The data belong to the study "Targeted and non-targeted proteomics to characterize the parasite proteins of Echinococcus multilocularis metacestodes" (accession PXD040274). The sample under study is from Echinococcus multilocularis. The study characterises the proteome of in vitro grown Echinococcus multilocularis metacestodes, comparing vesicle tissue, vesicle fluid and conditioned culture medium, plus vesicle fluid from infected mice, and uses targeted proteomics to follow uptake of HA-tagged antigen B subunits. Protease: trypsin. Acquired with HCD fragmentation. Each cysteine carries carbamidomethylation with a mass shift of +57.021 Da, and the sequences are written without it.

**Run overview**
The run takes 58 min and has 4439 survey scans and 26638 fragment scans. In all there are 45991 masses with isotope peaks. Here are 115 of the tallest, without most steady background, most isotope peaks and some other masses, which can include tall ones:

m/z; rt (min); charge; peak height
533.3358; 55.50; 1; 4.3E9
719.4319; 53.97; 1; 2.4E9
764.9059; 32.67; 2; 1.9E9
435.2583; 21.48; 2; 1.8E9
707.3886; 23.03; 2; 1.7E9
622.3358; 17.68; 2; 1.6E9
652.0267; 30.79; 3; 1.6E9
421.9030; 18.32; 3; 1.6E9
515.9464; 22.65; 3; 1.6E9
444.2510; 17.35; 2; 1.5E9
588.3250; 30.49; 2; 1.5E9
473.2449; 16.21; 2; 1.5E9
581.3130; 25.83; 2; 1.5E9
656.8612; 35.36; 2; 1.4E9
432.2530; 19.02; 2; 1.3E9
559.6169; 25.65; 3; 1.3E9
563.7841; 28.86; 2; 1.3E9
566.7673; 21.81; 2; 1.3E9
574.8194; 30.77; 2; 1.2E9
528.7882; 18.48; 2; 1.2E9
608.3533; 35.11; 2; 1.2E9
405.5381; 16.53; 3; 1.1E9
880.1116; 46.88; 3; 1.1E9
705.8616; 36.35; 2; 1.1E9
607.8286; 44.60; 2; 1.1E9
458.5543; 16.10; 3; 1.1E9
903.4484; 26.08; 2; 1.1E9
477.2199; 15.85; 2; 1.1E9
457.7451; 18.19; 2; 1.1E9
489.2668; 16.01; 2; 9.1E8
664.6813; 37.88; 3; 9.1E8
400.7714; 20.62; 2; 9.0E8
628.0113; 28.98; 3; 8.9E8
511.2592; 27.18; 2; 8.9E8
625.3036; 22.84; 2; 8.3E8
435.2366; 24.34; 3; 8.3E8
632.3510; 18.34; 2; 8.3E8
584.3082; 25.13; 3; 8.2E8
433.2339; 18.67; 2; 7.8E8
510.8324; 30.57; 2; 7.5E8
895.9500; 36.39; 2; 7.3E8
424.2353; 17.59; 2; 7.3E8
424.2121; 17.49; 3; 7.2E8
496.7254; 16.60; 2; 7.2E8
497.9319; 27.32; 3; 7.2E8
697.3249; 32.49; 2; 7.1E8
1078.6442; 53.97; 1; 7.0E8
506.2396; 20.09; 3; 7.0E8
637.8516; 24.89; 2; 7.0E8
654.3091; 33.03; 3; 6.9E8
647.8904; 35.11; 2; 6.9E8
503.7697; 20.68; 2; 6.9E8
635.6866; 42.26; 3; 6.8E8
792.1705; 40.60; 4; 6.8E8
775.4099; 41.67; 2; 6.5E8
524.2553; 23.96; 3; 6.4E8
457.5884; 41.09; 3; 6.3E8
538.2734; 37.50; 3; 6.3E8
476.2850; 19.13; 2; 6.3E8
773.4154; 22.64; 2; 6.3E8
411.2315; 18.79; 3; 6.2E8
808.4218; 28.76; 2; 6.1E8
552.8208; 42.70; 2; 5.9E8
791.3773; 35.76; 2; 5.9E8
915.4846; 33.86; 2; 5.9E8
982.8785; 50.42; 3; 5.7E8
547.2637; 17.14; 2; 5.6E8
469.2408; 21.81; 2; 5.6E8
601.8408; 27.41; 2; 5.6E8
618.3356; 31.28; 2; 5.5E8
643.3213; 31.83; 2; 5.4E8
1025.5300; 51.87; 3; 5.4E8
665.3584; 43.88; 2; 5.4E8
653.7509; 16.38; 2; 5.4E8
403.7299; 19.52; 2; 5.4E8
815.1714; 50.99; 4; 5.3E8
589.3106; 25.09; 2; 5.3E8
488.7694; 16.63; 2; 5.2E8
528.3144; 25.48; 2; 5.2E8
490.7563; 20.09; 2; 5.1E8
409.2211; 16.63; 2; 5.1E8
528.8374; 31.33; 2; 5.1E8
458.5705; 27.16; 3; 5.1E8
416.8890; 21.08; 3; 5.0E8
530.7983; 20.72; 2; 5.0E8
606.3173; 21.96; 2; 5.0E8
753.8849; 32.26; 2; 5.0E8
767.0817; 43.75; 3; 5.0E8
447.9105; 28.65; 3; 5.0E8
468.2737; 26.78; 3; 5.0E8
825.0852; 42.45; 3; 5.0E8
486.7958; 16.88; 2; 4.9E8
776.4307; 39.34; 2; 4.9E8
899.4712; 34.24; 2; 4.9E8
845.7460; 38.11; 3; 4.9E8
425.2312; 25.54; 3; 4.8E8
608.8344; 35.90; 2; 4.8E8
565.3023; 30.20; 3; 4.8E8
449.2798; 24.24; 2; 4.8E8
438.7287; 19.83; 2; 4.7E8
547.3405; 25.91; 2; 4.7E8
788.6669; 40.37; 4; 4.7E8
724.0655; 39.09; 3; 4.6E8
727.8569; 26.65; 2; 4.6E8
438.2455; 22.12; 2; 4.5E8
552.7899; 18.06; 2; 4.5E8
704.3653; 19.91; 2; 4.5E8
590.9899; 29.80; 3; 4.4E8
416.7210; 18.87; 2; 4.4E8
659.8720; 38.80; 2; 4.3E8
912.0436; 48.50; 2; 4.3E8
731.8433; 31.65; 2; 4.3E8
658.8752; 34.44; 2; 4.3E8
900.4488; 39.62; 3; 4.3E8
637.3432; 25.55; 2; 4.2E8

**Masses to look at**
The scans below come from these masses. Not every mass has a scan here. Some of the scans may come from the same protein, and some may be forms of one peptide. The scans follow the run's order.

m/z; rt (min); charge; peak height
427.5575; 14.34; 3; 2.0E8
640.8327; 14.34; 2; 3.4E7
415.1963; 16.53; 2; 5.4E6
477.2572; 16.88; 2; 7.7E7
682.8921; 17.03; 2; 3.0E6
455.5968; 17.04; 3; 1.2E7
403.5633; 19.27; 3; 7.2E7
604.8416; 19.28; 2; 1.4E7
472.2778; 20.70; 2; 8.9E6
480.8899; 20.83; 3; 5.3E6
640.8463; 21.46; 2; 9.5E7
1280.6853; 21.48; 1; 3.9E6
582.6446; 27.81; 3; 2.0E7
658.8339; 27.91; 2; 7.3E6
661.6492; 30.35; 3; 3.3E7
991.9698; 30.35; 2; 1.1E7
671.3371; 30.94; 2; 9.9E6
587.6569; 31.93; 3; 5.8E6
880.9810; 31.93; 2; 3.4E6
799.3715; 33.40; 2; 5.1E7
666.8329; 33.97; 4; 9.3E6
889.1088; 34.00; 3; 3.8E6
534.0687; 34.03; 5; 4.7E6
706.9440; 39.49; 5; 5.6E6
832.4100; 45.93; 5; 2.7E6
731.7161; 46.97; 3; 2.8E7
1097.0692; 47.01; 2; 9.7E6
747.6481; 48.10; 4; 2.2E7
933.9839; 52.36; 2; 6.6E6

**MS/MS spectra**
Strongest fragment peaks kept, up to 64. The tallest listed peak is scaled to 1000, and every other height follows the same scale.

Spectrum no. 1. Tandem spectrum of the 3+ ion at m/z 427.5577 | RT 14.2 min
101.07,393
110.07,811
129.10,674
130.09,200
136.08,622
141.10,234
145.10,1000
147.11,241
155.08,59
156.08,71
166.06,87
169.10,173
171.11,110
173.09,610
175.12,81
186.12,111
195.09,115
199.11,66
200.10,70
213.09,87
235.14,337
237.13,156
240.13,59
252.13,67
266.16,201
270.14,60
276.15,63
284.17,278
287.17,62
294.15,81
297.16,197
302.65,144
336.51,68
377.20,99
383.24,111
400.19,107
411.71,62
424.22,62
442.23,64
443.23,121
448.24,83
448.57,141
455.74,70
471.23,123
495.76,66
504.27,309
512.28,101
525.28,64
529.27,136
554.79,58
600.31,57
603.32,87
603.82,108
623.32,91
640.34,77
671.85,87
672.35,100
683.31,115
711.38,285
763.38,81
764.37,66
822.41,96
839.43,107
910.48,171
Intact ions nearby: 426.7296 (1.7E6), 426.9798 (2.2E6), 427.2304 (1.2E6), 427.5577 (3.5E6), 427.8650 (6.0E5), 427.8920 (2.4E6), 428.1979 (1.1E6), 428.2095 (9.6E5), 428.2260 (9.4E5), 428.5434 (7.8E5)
Peaks accounted for:
- 147.11: y1
- 284.17: y2
- 383.24: y3
- 512.28: y4
- 640.34: y5
- 711.38: y6
- 839.43: y7
- 910.48: y8
- 455.74: y8^2
- 504.27: y9^2
- 336.51: y9^3
- 554.79: y10^2
- 173.09: b2
- 442.23: b5
- 129.10: y1-H2O
- 130.09: y1-NH3
- 266.16: y2-H2O
- 822.41: y7-NH3
- 411.71: y7-NH3^2
- 495.76: y9-NH3^2
- 155.08: b2-H2O
- 424.22: b5-H2O
- 623.32: b7-H2O
- 145.10: a2
- 141.10: internal PA-CO
- 169.10: internal PA
- 171.11: internal TP-CO
- 199.11: internal TP
- 200.10: internal AQ
- 237.13: internal VH
- 252.13: internal ATP-H2O
- 270.14: internal ATP
- 297.16: internal PAQ
- 101.07: immonium Q
- 110.07: immonium H
Best candidate: TATPAQAQEVHK - 99%
From: Triosephosphate isomerase (EmuJ_000416400, A0A068XX27)
Probable co-eluting peptide: RADGAPDAPQER (3+), giving y1 175.12, b4 400.19, b5 471.23, y4 529.27, y5 600.31, b7 683.31

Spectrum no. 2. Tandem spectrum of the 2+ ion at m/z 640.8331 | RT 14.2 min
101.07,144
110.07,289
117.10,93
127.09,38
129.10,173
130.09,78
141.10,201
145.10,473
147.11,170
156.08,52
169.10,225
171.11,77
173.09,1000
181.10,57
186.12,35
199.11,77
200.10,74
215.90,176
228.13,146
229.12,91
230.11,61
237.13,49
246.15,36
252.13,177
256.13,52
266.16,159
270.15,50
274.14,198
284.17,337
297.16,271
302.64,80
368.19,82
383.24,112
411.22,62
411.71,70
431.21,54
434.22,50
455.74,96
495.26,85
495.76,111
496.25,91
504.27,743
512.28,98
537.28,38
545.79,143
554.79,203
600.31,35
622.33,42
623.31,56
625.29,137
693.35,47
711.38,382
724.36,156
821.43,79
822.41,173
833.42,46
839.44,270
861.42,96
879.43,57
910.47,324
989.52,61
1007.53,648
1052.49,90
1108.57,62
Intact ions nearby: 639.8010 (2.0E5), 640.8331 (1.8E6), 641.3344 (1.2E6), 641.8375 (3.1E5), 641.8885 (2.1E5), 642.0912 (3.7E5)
Same neutral mass as scan 1, at another charge and at about the same time. Recurring here: scan 1's y3, y4, y6, y7, y8, y8^2, y9^2 and y10^2.
Peaks accounted for:
- 147.11: y1
- 284.17: y2
- 383.24: y3
- 512.28: y4
- 711.38: y6
- 839.44: y7
- 910.47: y8
- 455.74: y8^2
- 1007.53: y9
- 504.27: y9^2
- 1108.57: y10
- 554.79: y10^2
- 173.09: b2
- 274.14: b3
- 129.10: y1-H2O
- 130.09: y1-NH3
- 266.16: y2-H2O
- 622.33: y5-H2O
- 821.43: y7-H2O
- 822.41: y7-NH3
- 411.22: y7-H2O^2
- 989.52: y9-H2O
- 495.76: y9-NH3^2
- 545.79: y10-H2O^2
- 256.13: b3-H2O
- 623.31: b7-H2O
- 145.10: a2
- 246.15: a3
- 141.10: internal PA-CO
- 169.10: internal PA
- 171.11: internal TP-CO
- 181.10: internal TP-H2O
- 199.11: internal TP
- 200.10: internal AQ
- 229.12: internal EV
- 237.13: internal VH
- 252.13: internal ATP-H2O
- 270.15: internal ATP
- 297.16: internal PAQ
- 368.19: internal PAQA
- 496.25: internal PAQAQ
- 625.29: internal PAQAQE
- 101.07: immonium Q
- 110.07: immonium H
Best candidate: TATPAQAQEVHK - 99%
From: Triosephosphate isomerase (EmuJ_000416400, A0A068XX27)

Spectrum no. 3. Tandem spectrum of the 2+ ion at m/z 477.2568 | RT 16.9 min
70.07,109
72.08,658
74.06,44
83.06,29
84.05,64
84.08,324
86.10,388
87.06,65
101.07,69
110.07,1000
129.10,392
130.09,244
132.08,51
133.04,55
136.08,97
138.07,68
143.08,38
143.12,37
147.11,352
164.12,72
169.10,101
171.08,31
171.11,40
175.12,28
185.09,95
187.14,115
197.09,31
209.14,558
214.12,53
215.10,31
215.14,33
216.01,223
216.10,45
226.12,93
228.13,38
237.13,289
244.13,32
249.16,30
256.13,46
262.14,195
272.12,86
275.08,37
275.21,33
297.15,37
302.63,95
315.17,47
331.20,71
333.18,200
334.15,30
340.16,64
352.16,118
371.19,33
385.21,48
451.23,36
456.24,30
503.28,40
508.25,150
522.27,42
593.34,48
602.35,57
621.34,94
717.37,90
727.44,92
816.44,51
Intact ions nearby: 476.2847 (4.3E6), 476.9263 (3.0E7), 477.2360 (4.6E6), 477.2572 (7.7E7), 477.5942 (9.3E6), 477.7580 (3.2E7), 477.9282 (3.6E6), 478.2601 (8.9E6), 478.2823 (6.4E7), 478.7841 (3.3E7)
Peaks accounted for:
- 147.11: y1
- 262.14: y2
- 333.18: y3
- 503.28: y5
- 602.35: y6
- 717.37: y7
- 816.44: y8
- 237.13: b2
- 352.16: b3
- 451.23: b4
- 226.12: b4^2
- 508.25: b5
- 621.34: b6
- 129.10: y1-H2O
- 130.09: y1-NH3
- 244.13: y2-H2O
- 315.17: y3-H2O
- 334.15: b3-H2O
- 209.14: a2
- 593.34: a6
- 143.12: internal GI-CO
- 171.11: internal GI
- 215.10: internal VD
- 272.12: internal DVG
- 371.19: internal VDVG
- 385.21: internal DVGI
- 72.08: immonium V
- 84.08: immonium K-NH3
- 86.10: immonium L/I
- 110.07: immonium H
Best candidate: HVDVGIADK - 99%
From: Triosephosphate isomerase (EmuJ_000416400, A0A068XX27)

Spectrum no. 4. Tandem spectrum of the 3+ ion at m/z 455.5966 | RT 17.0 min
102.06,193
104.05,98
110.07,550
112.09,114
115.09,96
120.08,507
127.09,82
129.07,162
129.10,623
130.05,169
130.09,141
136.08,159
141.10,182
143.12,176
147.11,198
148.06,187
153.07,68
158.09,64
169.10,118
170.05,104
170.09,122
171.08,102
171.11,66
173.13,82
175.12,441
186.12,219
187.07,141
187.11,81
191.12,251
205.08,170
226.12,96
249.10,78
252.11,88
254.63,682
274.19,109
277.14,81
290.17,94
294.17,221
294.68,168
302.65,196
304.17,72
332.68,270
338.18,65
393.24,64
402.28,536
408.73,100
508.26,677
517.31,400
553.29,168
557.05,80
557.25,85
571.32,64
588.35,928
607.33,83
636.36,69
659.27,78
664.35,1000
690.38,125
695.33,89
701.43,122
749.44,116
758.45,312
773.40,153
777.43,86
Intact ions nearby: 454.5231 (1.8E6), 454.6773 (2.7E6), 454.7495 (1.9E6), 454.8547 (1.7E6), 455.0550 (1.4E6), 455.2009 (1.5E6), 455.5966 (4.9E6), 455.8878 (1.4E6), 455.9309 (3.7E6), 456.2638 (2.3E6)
Peaks accounted for:
- 175.12: y1
- 274.19: y2
- 402.28: y3
- 517.31: y4
- 588.35: y5
- 294.68: y5^2
- 701.43: y6
- 758.45: y7
- 294.17: b2
- 393.24: b3
- 508.26: b4
- 254.63: b4^2
- 607.33: b5
- 304.17: b5^2
- 664.35: b6
- 332.68: b6^2
- 777.43: b7
- 158.09: y1-NH3
- 571.32: y5-NH3
- 277.14: b2-NH3
- 636.36: a6
- 749.44: a7
- 143.12: internal GI-CO
- 171.11: internal GI
- 187.07: internal AD
- 110.07: immonium H
- 112.09: immonium R-NH3
Best candidate: RHVDVGIADKVR - 99%
From: Triosephosphate isomerase (EmuJ_000416400, A0A068XX27)

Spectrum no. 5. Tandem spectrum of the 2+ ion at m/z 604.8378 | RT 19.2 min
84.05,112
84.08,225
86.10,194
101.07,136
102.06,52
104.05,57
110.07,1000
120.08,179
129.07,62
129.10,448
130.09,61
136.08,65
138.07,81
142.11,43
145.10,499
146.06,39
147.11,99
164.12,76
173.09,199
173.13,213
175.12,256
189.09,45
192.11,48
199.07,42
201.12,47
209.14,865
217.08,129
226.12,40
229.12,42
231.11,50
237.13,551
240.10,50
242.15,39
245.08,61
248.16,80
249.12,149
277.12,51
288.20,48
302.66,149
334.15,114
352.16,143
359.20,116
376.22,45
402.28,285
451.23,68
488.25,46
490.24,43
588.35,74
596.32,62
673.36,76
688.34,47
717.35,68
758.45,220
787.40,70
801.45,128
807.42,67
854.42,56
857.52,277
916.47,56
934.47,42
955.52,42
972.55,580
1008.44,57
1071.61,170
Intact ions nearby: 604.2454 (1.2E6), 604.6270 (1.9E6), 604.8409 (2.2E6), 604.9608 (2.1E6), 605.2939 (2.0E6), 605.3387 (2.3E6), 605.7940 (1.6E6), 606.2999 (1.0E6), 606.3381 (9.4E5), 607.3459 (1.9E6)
Compared with scan 4, the neutral mass is about 156.11 Da lighter. The peaks in common include that scan's y1, y3, y5 and y7. Shifted by that mass: scan 4's b3 to 237.13 (b2 here), b4 to 352.16 (b3 here), b5 to 451.23 (b4 here).
Peaks accounted for:
- 175.12: y1
- 402.28: y3
- 588.35: y5
- 758.45: y7
- 857.52: y8
- 972.55: y9
- 1071.61: y10
- 237.13: b2
- 352.16: b3
- 451.23: b4
- 955.52: y9-NH3
- 334.15: b3-H2O
- 490.24: b5-H2O
- 209.14: a2
- 242.15: internal GIA
- 84.08: immonium K-NH3
- 86.10: immonium L/I
- 110.07: immonium H
Best candidate: HVDVGIADKVR - 90%
From: Triosephosphate isomerase (EmuJ_000416400, A0A068XX27)

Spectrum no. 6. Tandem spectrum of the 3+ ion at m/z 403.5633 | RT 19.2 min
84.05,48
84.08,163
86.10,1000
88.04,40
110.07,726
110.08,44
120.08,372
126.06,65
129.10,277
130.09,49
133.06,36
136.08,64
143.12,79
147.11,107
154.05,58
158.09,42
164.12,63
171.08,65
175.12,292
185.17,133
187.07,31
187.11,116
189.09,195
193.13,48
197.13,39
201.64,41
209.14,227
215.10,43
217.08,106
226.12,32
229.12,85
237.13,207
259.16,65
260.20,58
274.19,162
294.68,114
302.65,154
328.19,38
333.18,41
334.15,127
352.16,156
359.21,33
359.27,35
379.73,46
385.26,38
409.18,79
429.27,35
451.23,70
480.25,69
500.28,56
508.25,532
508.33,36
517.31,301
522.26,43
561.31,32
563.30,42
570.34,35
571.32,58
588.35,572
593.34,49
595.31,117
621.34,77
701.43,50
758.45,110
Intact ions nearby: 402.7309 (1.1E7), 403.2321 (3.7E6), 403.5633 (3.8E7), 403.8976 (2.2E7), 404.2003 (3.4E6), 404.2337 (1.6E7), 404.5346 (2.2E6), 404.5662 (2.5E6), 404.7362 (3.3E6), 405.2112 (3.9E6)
Same neutral mass as scan 5, in a different charge state and at about the same time. Recurring here: scan 5's b2, b3, b4, y1, y5 and y7.
Peaks accounted for:
- 175.12: y1
- 274.19: y2
- 201.64: y3^2
- 517.31: y4
- 259.16: y4^2
- 588.35: y5
- 294.68: y5^2
- 701.43: y6
- 758.45: y7
- 379.73: y7^2
- 429.27: y8^2
- 237.13: b2
- 352.16: b3
- 451.23: b4
- 226.12: b4^2
- 508.25: b5
- 621.34: b6
- 158.09: y1-NH3
- 385.26: y3-NH3
- 193.13: y3-NH3^2
- 500.28: y4-NH3
- 570.34: y5-H2O
- 571.32: y5-NH3
- 334.15: b3-H2O
- 209.14: a2
- 480.25: a5
- 593.34: a6
- 187.07: internal AD
- 187.11: internal VD-CO
- 215.10: internal VD
- 84.08: immonium K-NH3
- 86.10: immonium L/I
- 88.04: immonium D
- 110.07: immonium H
Best candidate: HVDVGIADKVR - 99%
From: Triosephosphate isomerase (EmuJ_000416400, A0A068XX27)

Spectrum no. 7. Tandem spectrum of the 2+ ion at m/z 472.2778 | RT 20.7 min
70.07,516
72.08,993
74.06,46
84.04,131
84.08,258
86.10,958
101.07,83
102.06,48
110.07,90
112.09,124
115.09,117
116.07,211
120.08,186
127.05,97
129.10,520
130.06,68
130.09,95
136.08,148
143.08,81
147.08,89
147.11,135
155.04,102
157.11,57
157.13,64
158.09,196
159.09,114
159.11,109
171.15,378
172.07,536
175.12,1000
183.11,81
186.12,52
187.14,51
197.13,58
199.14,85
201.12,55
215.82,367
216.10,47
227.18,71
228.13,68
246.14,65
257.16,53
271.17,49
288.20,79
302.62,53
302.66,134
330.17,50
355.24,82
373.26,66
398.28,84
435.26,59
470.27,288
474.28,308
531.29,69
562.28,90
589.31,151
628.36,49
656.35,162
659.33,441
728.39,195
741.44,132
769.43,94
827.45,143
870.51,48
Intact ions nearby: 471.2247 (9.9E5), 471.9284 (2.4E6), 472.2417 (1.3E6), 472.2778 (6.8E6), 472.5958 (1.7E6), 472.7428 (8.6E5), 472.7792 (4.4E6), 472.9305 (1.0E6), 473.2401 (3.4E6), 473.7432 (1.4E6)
Peaks accounted for:
- 175.12: y1
- 288.20: y2
- 474.28: y3
- 589.31: y4
- 199.14: b2
- 355.24: b3
- 470.27: b4
- 656.35: b5
- 769.43: b6
- 157.11: y1-H2O
- 158.09: y1-NH3
- 271.17: y2-NH3
- 728.39: y5-NH3
- 827.45: y6-NH3
- 171.15: a2
- 628.36: a5
- 741.44: a6
- 72.08: immonium V
- 86.10: immonium L/I
- 112.09: immonium R-NH3
- 159.09: immonium W
Best candidate: VVRDWIR - 99%
From: Triosephosphate isomerase (EmuJ_000416400, A0A068XX27)

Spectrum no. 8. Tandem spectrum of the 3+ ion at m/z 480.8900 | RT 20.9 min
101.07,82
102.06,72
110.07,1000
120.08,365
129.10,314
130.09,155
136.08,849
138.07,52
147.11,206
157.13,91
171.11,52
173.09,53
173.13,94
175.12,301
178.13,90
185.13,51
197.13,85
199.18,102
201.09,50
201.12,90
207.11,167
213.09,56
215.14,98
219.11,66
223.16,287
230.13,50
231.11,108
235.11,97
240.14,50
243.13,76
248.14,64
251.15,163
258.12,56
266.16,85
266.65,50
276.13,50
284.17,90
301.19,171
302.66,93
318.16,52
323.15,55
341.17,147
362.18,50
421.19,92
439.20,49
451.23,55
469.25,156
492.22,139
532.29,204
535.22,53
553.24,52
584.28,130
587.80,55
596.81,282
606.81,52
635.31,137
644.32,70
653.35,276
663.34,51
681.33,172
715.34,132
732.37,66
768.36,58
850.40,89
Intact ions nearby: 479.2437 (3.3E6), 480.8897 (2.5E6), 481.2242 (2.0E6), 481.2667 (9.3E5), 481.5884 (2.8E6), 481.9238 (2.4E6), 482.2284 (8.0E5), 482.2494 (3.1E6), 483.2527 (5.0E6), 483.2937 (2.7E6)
Peaks accounted for:
- 147.11: y1
- 284.17: y2
- 469.25: y5
- 584.28: y6
- 681.33: y7
- 341.17: y7^2
- 768.36: y8
- 276.13: b2
- 439.20: b3
- 129.10: y1-H2O
- 130.09: y1-NH3
- 266.16: y2-H2O
- 258.12: b2-H2O
- 421.19: b3-H2O
- 492.22: b4-H2O
- 101.07: a1
- 248.14: a2
- 207.11: internal YA-CO
- 213.09: internal PD
- 235.11: internal YA
- 323.15: internal GGAH
- 535.22: internal PDGGAH
- 110.07: immonium H
- 120.08: immonium F
- 136.08: immonium Y
Best candidate: QFYAYSPDGGAHK - 99%
From: Tegumental protein (A0A087VXJ4)

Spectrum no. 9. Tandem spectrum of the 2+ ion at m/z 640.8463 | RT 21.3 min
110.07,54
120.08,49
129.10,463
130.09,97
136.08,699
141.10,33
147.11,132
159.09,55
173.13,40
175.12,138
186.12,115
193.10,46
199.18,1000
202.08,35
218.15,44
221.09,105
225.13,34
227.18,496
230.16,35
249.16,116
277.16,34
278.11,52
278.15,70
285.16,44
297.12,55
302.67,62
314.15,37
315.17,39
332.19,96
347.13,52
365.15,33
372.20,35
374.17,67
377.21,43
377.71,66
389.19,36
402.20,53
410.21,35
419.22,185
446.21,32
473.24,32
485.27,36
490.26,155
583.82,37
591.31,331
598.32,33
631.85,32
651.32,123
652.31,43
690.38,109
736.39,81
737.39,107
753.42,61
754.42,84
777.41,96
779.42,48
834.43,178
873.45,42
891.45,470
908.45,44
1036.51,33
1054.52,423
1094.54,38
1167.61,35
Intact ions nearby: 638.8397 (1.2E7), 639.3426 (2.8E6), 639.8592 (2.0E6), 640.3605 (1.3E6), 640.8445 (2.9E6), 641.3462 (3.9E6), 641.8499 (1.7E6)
Peaks accounted for:
- 147.11: y1
- 218.15: y2
- 332.19: y3
- 419.22: y4
- 490.26: y5
- 777.41: y8
- 834.43: y9
- 891.45: y10
- 1054.52: y11
- 1167.61: y12
- 227.18: b2
- 591.31: b6
- 690.38: b7
- 129.10: y1-H2O
- 130.09: y1-NH3
- 315.17: y3-NH3
- 402.20: y4-NH3
- 473.24: y5-NH3
- 873.45: y10-H2O
- 1036.51: y11-H2O
- 199.18: a2
- 631.85: parent-H2O^2
- 193.10: internal YG-CO
- 202.08: internal SN
- 221.09: internal YG
- 249.16: internal LY-CO
- 277.16: internal LY
- 278.11: internal YGG
- 365.15: internal YGGS
- 374.17: internal TASN
- 136.08: immonium Y
Best candidate: ILYGGSVTASNAK - 99%
From: Triosephosphate isomerase (EmuJ_000416400, A0A068XX27)

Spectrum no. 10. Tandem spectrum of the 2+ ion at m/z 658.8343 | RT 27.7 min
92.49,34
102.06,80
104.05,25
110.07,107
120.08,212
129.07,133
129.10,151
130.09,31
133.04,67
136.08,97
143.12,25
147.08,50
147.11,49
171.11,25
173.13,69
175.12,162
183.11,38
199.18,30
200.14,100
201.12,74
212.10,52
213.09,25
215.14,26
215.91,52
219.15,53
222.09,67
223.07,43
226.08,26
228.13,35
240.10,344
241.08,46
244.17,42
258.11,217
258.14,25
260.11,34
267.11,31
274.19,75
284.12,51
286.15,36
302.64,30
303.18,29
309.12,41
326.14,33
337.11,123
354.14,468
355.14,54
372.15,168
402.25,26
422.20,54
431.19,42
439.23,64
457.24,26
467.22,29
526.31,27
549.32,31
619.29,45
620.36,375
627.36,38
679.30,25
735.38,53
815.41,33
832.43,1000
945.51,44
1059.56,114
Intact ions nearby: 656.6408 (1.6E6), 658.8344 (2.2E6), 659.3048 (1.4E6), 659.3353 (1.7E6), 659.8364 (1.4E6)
Peaks accounted for:
- 175.12: y1
- 303.18: y2
- 402.25: y3
- 549.32: y4
- 620.36: y5
- 735.38: y6
- 832.43: y7
- 945.51: y8
- 1059.56: y9
- 258.11: b2
- 372.15: b3
- 286.15: y2-NH3
- 815.41: y7-NH3
- 240.10: b2-H2O
- 354.14: b3-H2O
- 467.22: b4-H2O
- 679.30: b6-H2O
- 102.06: a1
- 200.14: internal NI-CO
- 213.09: internal PD
- 228.13: internal NI
- 284.12: internal PDA
- 431.19: internal PDAF
- 120.08: immonium F
Best candidate: EQNIPDAFVQR - 99%
From: Tegumental protein (A0A087VXJ4)

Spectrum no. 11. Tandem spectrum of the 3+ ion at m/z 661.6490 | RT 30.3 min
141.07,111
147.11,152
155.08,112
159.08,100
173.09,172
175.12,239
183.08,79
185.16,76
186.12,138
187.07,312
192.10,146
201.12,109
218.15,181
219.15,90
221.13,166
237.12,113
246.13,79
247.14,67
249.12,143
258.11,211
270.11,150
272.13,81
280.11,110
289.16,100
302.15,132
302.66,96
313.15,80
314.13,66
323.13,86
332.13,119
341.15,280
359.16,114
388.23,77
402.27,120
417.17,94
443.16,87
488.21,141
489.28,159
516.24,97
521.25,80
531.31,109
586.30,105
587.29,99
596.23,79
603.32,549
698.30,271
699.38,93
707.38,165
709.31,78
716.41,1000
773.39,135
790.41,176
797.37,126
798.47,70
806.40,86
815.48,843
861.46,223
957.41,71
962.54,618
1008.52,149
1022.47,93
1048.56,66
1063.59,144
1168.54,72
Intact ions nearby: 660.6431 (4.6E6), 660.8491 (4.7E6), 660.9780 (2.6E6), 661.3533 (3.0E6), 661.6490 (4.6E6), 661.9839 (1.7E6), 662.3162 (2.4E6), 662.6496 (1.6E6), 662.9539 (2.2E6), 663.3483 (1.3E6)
Peaks accounted for:
- 147.11: y1
- 218.15: y2
- 402.27: y4
- 531.31: y5
- 790.41: y7
- 861.46: y8
- 1008.52: y9
- 1168.54: y10
- 258.11: b3
- 488.21: b9^2
- 201.12: y2-NH3
- 773.39: y7-NH3
- 183.08: b2-H2O
- 698.30: b7-H2O
- 957.41: b9-H2O
- 173.09: a2
- 332.13: internal MEA
Best candidate: EAGKTNDVCFAQMEAIAK - 98%
From: Triosephosphate isomerase (EmuJ_000416400, A0A068XX27)

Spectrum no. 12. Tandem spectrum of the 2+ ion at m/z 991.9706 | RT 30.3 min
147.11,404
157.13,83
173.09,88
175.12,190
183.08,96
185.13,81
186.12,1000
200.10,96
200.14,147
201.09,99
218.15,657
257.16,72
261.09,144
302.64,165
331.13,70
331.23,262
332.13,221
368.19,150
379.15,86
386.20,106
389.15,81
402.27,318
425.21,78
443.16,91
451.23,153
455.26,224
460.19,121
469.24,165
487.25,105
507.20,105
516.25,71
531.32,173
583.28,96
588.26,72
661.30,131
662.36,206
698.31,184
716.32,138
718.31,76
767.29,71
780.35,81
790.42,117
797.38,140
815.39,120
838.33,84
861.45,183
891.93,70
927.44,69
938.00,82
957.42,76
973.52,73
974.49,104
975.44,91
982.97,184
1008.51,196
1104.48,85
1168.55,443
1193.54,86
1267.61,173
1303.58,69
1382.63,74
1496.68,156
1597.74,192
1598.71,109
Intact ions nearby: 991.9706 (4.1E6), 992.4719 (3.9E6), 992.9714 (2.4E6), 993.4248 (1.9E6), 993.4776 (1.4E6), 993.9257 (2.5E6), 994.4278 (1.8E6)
Same neutral mass as scan 11, at another charge and at about the same time. Recurring here: that scan's y1, y2, y4, y5, y7, y8, y9 and y10.
Peaks accounted for:
- 147.11: y1
- 218.15: y2
- 331.23: y3
- 402.27: y4
- 531.32: y5
- 662.36: y6
- 790.42: y7
- 861.45: y8
- 1008.51: y9
- 1168.55: y10
- 1267.61: y11
- 1382.63: y12
- 1496.68: y13
- 1597.74: y14
- 891.93: y16^2
- 927.44: y17^2
- 201.09: b2
- 386.20: b4
- 487.25: b5
- 716.32: b7
- 815.39: b8
- 975.44: b9
- 1193.54: b11
- 661.30: b12^2
- 200.14: y2-H2O
- 183.08: b2-H2O
- 368.19: b4-H2O
- 469.24: b5-H2O
- 583.28: b6-H2O
- 698.31: b7-H2O
- 797.38: b8-H2O
- 957.42: b9-H2O
- 1104.48: b10-H2O
- 588.26: b11-H2O^2
- 1303.58: b12-H2O
- 718.31: b13-NH3^2
- 173.09: a2
- 982.97: parent-H2O^2
- 157.13: internal AI-CO
- 185.13: internal AI
- 186.12: internal GK
- 200.10: internal AQ
- 257.16: internal AGK
- 261.09: internal ME
- 331.13: internal TND
- 332.13: internal MEA
- 379.15: internal CFA
- 389.15: internal QME
- 460.19: internal AQME
Best candidate: EAGKTNDVCFAQMEAIAK - 99%
From: Triosephosphate isomerase (EmuJ_000416400, A0A068XX27)

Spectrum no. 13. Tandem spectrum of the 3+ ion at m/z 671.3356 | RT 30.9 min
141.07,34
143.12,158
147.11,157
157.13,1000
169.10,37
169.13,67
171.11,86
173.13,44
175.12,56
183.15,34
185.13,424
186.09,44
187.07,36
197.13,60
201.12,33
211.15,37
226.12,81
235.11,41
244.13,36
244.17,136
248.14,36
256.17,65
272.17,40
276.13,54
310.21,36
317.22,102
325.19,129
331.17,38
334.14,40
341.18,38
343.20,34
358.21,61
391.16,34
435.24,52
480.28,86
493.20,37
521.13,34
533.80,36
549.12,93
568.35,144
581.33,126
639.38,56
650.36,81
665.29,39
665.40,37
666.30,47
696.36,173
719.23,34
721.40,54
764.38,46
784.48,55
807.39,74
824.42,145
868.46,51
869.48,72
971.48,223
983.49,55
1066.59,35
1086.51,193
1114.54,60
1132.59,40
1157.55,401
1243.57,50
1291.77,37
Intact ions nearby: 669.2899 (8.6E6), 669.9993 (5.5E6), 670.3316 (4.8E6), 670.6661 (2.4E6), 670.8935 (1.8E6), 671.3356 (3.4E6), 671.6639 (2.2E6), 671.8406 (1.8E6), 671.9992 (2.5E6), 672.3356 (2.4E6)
Peaks accounted for: nothing assigned
Best candidate: no reliable match

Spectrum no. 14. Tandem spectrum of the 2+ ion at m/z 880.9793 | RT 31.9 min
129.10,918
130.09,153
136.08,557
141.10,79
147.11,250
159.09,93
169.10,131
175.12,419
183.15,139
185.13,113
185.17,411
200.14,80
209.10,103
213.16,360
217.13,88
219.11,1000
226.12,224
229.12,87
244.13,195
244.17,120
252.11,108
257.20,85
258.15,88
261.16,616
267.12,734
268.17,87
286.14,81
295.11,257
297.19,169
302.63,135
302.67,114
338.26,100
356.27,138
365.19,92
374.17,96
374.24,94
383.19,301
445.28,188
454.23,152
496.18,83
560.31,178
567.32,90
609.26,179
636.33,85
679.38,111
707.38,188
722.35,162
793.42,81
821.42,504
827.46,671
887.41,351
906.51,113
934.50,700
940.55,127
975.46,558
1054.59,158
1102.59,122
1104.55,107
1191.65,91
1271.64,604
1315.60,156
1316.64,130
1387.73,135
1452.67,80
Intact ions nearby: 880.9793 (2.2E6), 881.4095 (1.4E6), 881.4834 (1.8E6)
Peaks accounted for:
- 147.11: y1
- 261.16: y2
- 374.24: y3
- 445.28: y4
- 560.31: y5
- 827.46: y8
- 940.55: y9
- 1054.59: y10
- 1191.65: y11
- 213.16: b2
- 707.38: b6
- 821.42: b7
- 934.50: b8
- 1102.59: b10
- 1387.73: b13
- 129.10: y1-H2O
- 130.09: y1-NH3
- 244.13: y2-NH3
- 185.17: a2
- 679.38: a6
- 793.42: a7
- 906.51: a8
- 268.17: internal PAV
- 286.14: internal AVD
- 365.19: internal HNI
- 383.19: internal PAVD
- 454.23: internal PAVDA
- 496.18: internal DEHN
- 567.32: internal PAVDAI
Best candidate: VILDEHNIPAVDAINK - 99%
From: Tegumental protein (A0A087VXJ4)

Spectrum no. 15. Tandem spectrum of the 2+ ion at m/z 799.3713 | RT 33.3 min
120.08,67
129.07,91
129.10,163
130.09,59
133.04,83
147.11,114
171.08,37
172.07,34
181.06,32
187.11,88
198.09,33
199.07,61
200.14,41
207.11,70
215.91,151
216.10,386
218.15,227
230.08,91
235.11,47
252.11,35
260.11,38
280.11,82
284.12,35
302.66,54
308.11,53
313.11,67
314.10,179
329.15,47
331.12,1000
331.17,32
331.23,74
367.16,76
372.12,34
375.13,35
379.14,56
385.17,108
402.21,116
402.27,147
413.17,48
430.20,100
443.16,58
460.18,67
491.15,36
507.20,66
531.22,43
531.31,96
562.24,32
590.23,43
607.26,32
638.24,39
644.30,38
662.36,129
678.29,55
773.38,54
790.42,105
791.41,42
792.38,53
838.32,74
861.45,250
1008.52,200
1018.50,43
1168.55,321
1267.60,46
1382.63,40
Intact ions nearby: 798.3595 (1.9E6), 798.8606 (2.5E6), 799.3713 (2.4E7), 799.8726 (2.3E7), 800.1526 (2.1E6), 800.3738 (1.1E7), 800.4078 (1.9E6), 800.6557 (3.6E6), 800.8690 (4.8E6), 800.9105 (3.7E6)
Compared with scan 11, the neutral mass is about 385.20 Da lighter. Shared peaks include scan 11's y1, y2, y4, y5, y7, y8, y9 and y10.
Peaks accounted for:
- 147.11: y1
- 218.15: y2
- 331.23: y3
- 402.27: y4
- 531.31: y5
- 662.36: y6
- 790.42: y7
- 861.45: y8
- 1008.52: y9
- 1168.55: y10
- 1267.60: y11
- 1382.63: y12
- 216.10: b2
- 331.12: b3
- 430.20: b4
- 590.23: b5
- 129.10: y1-H2O
- 130.09: y1-NH3
- 200.14: y2-H2O
- 773.38: y7-NH3
- 198.09: b2-H2O
- 199.07: b2-NH3
- 313.11: b3-H2O
- 314.10: b3-NH3
- 413.17: b4-NH3
- 230.08: internal ND
- 260.11: internal VC
- 280.11: internal CF-CO
- 308.11: internal CF
- 329.15: internal NDV
- 375.13: internal DVC
- 379.14: internal CFA
- 460.18: internal AQME
- 507.20: internal CFAQ
- 120.08: immonium F
- 133.04: immonium C(cam)
Best candidate: TNDVCFAQMEAIAK - 99%
From: Triosephosphate isomerase (EmuJ_000416400, A0A068XX27)

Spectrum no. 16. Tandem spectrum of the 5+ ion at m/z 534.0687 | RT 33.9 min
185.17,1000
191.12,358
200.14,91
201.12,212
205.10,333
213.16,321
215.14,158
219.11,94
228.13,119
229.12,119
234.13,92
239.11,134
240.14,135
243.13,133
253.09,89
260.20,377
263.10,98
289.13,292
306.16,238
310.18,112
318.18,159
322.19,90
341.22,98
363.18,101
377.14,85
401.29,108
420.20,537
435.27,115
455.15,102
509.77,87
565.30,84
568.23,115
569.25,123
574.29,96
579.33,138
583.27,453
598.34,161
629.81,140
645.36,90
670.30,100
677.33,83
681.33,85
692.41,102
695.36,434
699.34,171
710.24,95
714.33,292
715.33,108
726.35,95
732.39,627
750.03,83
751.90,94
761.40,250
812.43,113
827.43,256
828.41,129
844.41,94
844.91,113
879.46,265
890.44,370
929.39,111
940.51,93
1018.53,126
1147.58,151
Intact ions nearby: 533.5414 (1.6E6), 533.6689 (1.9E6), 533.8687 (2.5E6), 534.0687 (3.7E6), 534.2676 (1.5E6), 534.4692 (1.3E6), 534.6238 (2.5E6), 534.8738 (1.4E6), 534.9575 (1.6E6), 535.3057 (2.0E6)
Peaks accounted for:
- 260.20: y2
- 827.43: y7
- 940.51: y8
- 677.33: y17^3
- 726.35: y18^3
- 750.03: y19^3
- 205.10: b2
- 318.18: b3
Best candidate: GFLVAFDNIDKDHDHIISHDDLK selected as M+2 - 90%
From: Tegumental protein (A0A087VXJ4)

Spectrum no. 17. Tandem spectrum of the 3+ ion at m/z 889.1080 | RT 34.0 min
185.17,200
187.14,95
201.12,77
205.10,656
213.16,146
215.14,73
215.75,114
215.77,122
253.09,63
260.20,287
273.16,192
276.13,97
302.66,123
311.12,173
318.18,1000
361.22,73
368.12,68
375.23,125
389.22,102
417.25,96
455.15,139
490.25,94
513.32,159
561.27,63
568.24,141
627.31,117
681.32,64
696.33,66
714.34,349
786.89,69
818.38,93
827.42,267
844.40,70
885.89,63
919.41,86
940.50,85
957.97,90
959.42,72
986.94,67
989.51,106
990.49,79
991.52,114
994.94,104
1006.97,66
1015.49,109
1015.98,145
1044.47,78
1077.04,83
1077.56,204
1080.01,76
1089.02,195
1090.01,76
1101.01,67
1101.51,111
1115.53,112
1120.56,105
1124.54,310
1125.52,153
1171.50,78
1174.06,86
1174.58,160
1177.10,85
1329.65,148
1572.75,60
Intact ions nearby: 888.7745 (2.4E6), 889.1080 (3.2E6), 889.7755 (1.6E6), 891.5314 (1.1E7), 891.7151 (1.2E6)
Peaks accounted for:
- 260.20: y2
- 375.23: y3
- 490.25: y4
- 627.31: y5
- 714.34: y6
- 827.42: y7
- 940.50: y8
- 1077.56: y9
- 1329.65: y11
- 1572.75: y13
- 786.89: y13^2
- 844.40: y14^2
- 957.97: y16^2
- 1015.49: y17^2
- 1089.02: y18^2
- 1124.54: y19^2
- 1174.06: y20^2
- 205.10: b2
- 318.18: b3
- 417.25: b4
- 696.33: y6-H2O
- 1174.58: y10-H2O
- 1006.97: y17-NH3^2
- 1080.01: y18-H2O^2
- 1115.53: y19-H2O^2
- 185.17: internal LV-CO
- 201.12: internal IS
- 213.16: internal LV
- 253.09: internal DH
- 368.12: internal DHD
- 455.15: internal SHDD
Best candidate: GFLVAFDNIDKDHDHIISHDDLK selected as M+1 - 99%
From: Tegumental protein (A0A087VXJ4)

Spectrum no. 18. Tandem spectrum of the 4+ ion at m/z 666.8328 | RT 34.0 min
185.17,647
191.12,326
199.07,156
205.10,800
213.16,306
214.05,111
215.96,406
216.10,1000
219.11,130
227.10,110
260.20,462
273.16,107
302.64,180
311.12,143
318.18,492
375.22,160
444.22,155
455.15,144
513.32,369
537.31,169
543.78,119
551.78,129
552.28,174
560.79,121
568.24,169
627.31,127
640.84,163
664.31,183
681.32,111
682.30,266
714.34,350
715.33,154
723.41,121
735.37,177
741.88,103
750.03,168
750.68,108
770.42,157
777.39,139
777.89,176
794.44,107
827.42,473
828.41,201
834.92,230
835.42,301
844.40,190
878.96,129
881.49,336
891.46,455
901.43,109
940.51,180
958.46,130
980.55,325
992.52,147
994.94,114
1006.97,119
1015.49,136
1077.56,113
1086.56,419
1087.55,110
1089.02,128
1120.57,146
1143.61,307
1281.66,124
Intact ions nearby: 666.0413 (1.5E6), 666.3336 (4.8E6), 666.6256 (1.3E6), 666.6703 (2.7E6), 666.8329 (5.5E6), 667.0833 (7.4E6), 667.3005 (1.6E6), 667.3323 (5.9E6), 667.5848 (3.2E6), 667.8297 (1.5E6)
Peaks accounted for:
- 260.20: y2
- 375.22: y3
- 627.31: y5
- 714.34: y6
- 827.42: y7
- 940.51: y8
- 1077.56: y9
- 844.40: y14^2
- 1015.49: y17^2
- 1089.02: y18^2
- 750.03: y19^3
- 205.10: b2
- 318.18: b3
- 777.89: y13-H2O^2
- 1006.97: y17-NH3^2
- 455.15: internal SHDD
Best candidate: GFLVAFDNIDKDHDHIISHDDLK - 99%
From: Tegumental protein (A0A087VXJ4)

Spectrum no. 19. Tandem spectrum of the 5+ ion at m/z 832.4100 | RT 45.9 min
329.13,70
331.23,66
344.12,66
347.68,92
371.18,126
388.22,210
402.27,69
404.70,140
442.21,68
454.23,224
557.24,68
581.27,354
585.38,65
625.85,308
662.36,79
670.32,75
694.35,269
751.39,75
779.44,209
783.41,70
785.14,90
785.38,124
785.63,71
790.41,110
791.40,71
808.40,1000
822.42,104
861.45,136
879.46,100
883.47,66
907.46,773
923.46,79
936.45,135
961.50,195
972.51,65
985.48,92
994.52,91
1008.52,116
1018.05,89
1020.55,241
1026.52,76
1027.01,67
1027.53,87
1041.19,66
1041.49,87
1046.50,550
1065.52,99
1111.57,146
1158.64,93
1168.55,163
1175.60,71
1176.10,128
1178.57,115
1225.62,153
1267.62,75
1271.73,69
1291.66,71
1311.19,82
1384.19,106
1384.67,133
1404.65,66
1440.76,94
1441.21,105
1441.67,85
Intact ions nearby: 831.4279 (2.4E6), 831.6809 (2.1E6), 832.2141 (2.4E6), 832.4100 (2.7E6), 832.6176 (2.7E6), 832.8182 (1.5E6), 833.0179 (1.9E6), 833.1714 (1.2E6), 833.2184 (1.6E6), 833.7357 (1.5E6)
Peaks accounted for:
- 331.23: y3
- 402.27: y4
- 662.36: y6
- 790.41: y7
- 861.45: y8
- 1008.52: y9
- 1168.55: y10
- 1267.62: y11
- 1178.57: y21^2
- 1291.66: y23^2
- 1384.67: y25^2
- 923.46: y25^3
- 1441.21: y26^2
- 581.27: b6
- 694.35: b7
- 347.68: b7^2
- 808.40: b8
- 404.70: b8^2
- 907.46: b9
- 454.23: b9^2
- 1020.55: b10
- 879.46: a9
- 371.18: internal IPC
- 557.24: internal PCIGE
- 670.32: internal PCIGEL
Best candidate: HALDSGLNVIPCIGELLSEREAGKTN[Deamidated]DVCFAQMEAIAK - 35%
From: Triosephosphate isomerase (EmuJ_000416400, A0A068XX27), if the peptide is right

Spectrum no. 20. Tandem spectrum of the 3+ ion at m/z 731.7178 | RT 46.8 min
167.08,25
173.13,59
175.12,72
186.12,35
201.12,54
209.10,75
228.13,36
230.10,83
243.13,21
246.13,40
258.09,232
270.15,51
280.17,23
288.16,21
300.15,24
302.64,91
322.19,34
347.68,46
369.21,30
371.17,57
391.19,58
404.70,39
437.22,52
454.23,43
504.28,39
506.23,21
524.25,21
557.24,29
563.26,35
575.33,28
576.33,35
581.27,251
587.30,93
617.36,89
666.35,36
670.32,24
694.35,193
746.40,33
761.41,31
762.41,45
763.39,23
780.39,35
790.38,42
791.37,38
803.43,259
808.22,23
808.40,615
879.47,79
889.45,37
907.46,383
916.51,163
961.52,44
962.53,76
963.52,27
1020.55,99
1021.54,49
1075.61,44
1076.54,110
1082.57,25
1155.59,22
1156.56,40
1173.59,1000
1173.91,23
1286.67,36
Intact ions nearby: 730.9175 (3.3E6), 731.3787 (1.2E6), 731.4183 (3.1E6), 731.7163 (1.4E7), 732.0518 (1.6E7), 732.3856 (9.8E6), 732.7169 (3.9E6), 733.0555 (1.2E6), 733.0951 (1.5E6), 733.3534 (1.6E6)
Peaks accounted for:
- 175.12: y1
- 391.19: y3
- 504.28: y4
- 617.36: y5
- 746.40: y6
- 803.43: y7
- 916.51: y8
- 1076.54: y9
- 1173.59: y10
- 587.30: y10^2
- 1286.67: y11
- 209.10: b2
- 322.19: b3
- 437.22: b4
- 524.25: b5
- 581.27: b6
- 694.35: b7
- 347.68: b7^2
- 808.40: b8
- 404.70: b8^2
- 907.46: b9
- 454.23: b9^2
- 1020.55: b10
- 1155.59: y10-H2O
- 1156.56: y10-NH3
- 506.23: b5-H2O
- 563.26: b6-H2O
- 790.38: b8-H2O
- 791.37: b8-NH3
- 889.45: b9-H2O
- 879.47: a9
- 173.13: internal LS-CO
- 201.12: internal LS
- 228.13: internal LN
- 230.10: internal PC-CO
- 243.13: internal EL
- 258.09: internal PC
- 300.15: internal ALD
- 371.17: internal IPC
- 557.24: internal PCIGE
Best candidate: HALDSGLNVIPCIGELLSER - 99%
From: Triosephosphate isomerase (EmuJ_000416400, A0A068XX27)

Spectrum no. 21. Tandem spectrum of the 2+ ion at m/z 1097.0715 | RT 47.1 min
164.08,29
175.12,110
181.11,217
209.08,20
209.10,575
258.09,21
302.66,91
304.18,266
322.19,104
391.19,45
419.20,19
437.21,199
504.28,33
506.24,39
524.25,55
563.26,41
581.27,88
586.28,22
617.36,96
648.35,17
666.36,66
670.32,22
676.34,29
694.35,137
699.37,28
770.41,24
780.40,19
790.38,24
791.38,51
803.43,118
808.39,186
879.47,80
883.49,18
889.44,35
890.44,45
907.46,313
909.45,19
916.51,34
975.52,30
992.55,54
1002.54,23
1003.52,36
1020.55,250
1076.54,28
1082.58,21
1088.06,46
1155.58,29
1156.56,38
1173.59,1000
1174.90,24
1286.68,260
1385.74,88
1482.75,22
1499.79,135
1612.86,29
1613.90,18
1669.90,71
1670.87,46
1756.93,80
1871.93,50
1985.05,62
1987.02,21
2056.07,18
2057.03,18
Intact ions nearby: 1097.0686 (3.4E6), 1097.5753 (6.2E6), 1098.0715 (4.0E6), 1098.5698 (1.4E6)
The same neutral mass as scan 20, in a different charge state and at about the same time. Recurring here: that scan's y3, y4, y5, y7, y8, y9, y10 and y11.
Peaks accounted for:
- 175.12: y1
- 391.19: y3
- 504.28: y4
- 617.36: y5
- 803.43: y7
- 916.51: y8
- 1076.54: y9
- 1173.59: y10
- 1286.68: y11
- 1385.74: y12
- 1499.79: y13
- 1612.86: y14
- 1669.90: y15
- 1756.93: y16
- 1871.93: y17
- 1985.05: y18
- 2056.07: y19
- 209.10: b2
- 322.19: b3
- 437.21: b4
- 524.25: b5
- 581.27: b6
- 694.35: b7
- 808.39: b8
- 907.46: b9
- 1020.55: b10
- 1155.58: y10-H2O
- 1156.56: y10-NH3
- 1482.75: y13-NH3
- 304.18: b3-H2O
- 419.20: b4-H2O
- 506.24: b5-H2O
- 563.26: b6-H2O
- 676.34: b7-H2O
- 790.38: b8-H2O
- 791.38: b8-NH3
- 889.44: b9-H2O
- 890.44: b9-NH3
- 1002.54: b10-H2O
- 1003.52: b10-NH3
- 181.11: a2
- 666.36: a7
- 780.40: a8
- 879.47: a9
- 992.55: a10
- 1088.06: parent-H2O^2
- 258.09: internal PC
- 670.32: internal PCIGEL
Best candidate: HALDSGLNVIPCIGELLSER - 99%
From: Triosephosphate isomerase (EmuJ_000416400, A0A068XX27)

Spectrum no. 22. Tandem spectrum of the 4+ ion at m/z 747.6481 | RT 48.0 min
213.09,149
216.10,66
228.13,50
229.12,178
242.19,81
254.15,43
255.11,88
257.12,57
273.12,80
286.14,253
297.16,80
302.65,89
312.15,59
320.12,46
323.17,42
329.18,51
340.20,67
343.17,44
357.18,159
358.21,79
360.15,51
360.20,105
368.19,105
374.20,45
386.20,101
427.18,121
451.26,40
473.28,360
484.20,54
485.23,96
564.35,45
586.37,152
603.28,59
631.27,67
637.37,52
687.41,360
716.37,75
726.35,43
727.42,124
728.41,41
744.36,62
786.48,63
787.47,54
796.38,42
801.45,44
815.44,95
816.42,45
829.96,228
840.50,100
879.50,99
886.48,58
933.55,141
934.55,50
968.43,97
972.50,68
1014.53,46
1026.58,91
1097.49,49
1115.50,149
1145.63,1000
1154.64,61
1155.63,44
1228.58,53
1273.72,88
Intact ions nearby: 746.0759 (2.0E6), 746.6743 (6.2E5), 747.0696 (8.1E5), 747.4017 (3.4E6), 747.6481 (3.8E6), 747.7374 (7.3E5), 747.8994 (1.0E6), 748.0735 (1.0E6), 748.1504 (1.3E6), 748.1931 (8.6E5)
Peaks accounted for:
- 360.20: y3
- 473.28: y4
- 586.37: y5
- 687.41: y6
- 786.48: y7
- 933.55: y8
- 1145.63: y10
- 1273.72: y11
- 637.37: y11^2
- 801.45: y15^2
- 829.96: y16^2
- 879.50: y17^2
- 229.12: b2
- 286.14: b3
- 357.18: b4
- 485.23: b5
- 796.38: b8
- 968.43: b10
- 1115.50: b11
- 1228.58: b12
- 343.17: y3-NH3
- 728.41: y13-H2O^2
- 1097.49: b11-H2O
- 329.18: a4
- 213.09: internal PD
- 216.10: internal GAS
- 228.13: internal IN
- 242.19: internal LK
- 257.12: internal GAQ
- 273.12: internal GGAS
- 297.16: internal AQP
- 312.15: internal PDV
- 320.12: internal DGF
- 360.15: internal PDF
- 427.18: internal PDVD
- 484.20: internal PDVDG
- 631.27: internal PDVDGF
Best candidate: DLGAQPDVDGFLVGGASLKPDFVTIINAR selected as M+2 - 99%
From: Triosephosphate isomerase (EmuJ_000416400, A0A068XX27)

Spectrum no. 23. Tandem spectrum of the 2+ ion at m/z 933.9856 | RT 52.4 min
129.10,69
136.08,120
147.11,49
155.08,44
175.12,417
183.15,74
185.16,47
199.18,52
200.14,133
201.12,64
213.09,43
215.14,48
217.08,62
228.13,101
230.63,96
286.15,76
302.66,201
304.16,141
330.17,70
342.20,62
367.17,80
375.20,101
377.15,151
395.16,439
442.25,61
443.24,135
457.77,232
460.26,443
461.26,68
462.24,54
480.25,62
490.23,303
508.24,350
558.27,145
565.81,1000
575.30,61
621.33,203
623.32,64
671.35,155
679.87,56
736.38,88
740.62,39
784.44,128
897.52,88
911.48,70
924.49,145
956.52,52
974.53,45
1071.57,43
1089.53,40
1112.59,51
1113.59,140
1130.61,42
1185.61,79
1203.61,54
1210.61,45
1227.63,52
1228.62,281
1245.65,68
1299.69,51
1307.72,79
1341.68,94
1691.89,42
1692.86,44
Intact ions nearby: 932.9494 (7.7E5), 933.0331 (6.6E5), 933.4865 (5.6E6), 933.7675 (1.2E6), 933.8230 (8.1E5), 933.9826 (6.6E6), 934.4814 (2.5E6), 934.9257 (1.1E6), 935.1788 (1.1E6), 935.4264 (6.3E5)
Peaks accounted for: nothing assigned
Best candidate: no reliable match

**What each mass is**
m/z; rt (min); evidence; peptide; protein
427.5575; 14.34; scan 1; TATPAQAQEVHK; Triosephosphate isomerase (A0A068XX27)
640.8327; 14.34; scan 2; TATPAQAQEVHK; Triosephosphate isomerase (A0A068XX27)
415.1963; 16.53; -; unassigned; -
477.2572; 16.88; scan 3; HVDVGIADK; Triosephosphate isomerase (A0A068XX27)
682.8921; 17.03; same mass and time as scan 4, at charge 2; RHVDVGIADKVR; Triosephosphate isomerase (A0A068XX27)
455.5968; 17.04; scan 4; RHVDVGIADKVR; Triosephosphate isomerase (A0A068XX27)
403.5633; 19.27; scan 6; HVDVGIADKVR; Triosephosphate isomerase (A0A068XX27)
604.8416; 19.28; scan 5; HVDVGIADKVR; Triosephosphate isomerase (A0A068XX27)
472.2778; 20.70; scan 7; VVRDWIR; Triosephosphate isomerase (A0A068XX27)
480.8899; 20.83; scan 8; QFYAYSPDGGAHK; Tegumental protein (A0A087VXJ4)
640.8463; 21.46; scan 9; ILYGGSVTASNAK; Triosephosphate isomerase (A0A068XX27)
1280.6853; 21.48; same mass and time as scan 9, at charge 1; ILYGGSVTASNAK; Triosephosphate isomerase (A0A068XX27)
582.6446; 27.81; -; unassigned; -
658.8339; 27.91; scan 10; EQNIPDAFVQR; Tegumental protein (A0A087VXJ4)
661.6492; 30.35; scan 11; EAGKTNDVCFAQMEAIAK; Triosephosphate isomerase (A0A068XX27)
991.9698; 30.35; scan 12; EAGKTNDVCFAQMEAIAK; Triosephosphate isomerase (A0A068XX27)
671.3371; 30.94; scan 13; unassigned; -
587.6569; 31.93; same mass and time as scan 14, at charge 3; VILDEHNIPAVDAINK; Tegumental protein (A0A087VXJ4)
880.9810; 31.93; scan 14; VILDEHNIPAVDAINK; Tegumental protein (A0A087VXJ4)
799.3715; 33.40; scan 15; TNDVCFAQMEAIAK; Triosephosphate isomerase (A0A068XX27)
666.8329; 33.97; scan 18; GFLVAFDNIDKDHDHIISHDDLK; Tegumental protein (A0A087VXJ4)
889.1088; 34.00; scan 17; GFLVAFDNIDKDHDHIISHDDLK selected as M+1; Tegumental protein (A0A087VXJ4)
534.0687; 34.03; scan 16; GFLVAFDNIDKDHDHIISHDDLK selected as M+2; Tegumental protein (A0A087VXJ4)
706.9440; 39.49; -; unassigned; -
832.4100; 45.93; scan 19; HALDSGLNVIPCIGELLSEREAGKTN[Deamidated]DVCFAQMEAIAK (only a guess); Triosephosphate isomerase (A0A068XX27), if the peptide is right
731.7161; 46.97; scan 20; HALDSGLNVIPCIGELLSER; Triosephosphate isomerase (A0A068XX27)
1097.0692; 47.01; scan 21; HALDSGLNVIPCIGELLSER; Triosephosphate isomerase (A0A068XX27)
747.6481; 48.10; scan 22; DLGAQPDVDGFLVGGASLKPDFVTIINAR selected as M+2; Triosephosphate isomerase (A0A068XX27)
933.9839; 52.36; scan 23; unassigned; -

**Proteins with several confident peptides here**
- Scans 1, 2, 3, 4, 5, 6, 7, 9, 11, 12, 15, 20, 21 and 22: 10 peptides of Triosephosphate isomerase (EmuJ_000416400, A0A068XX27). These scans cover residues 114-151 and 177-249 of its 250 residues. Scan 19 may belong here too.
- Scans 8, 10, 14, 16, 17 and 18: 4 peptides of Tegumental protein (A0A087VXJ4). These scans cover residues 5-27, 32-42 and 133-161 of its 180 residues.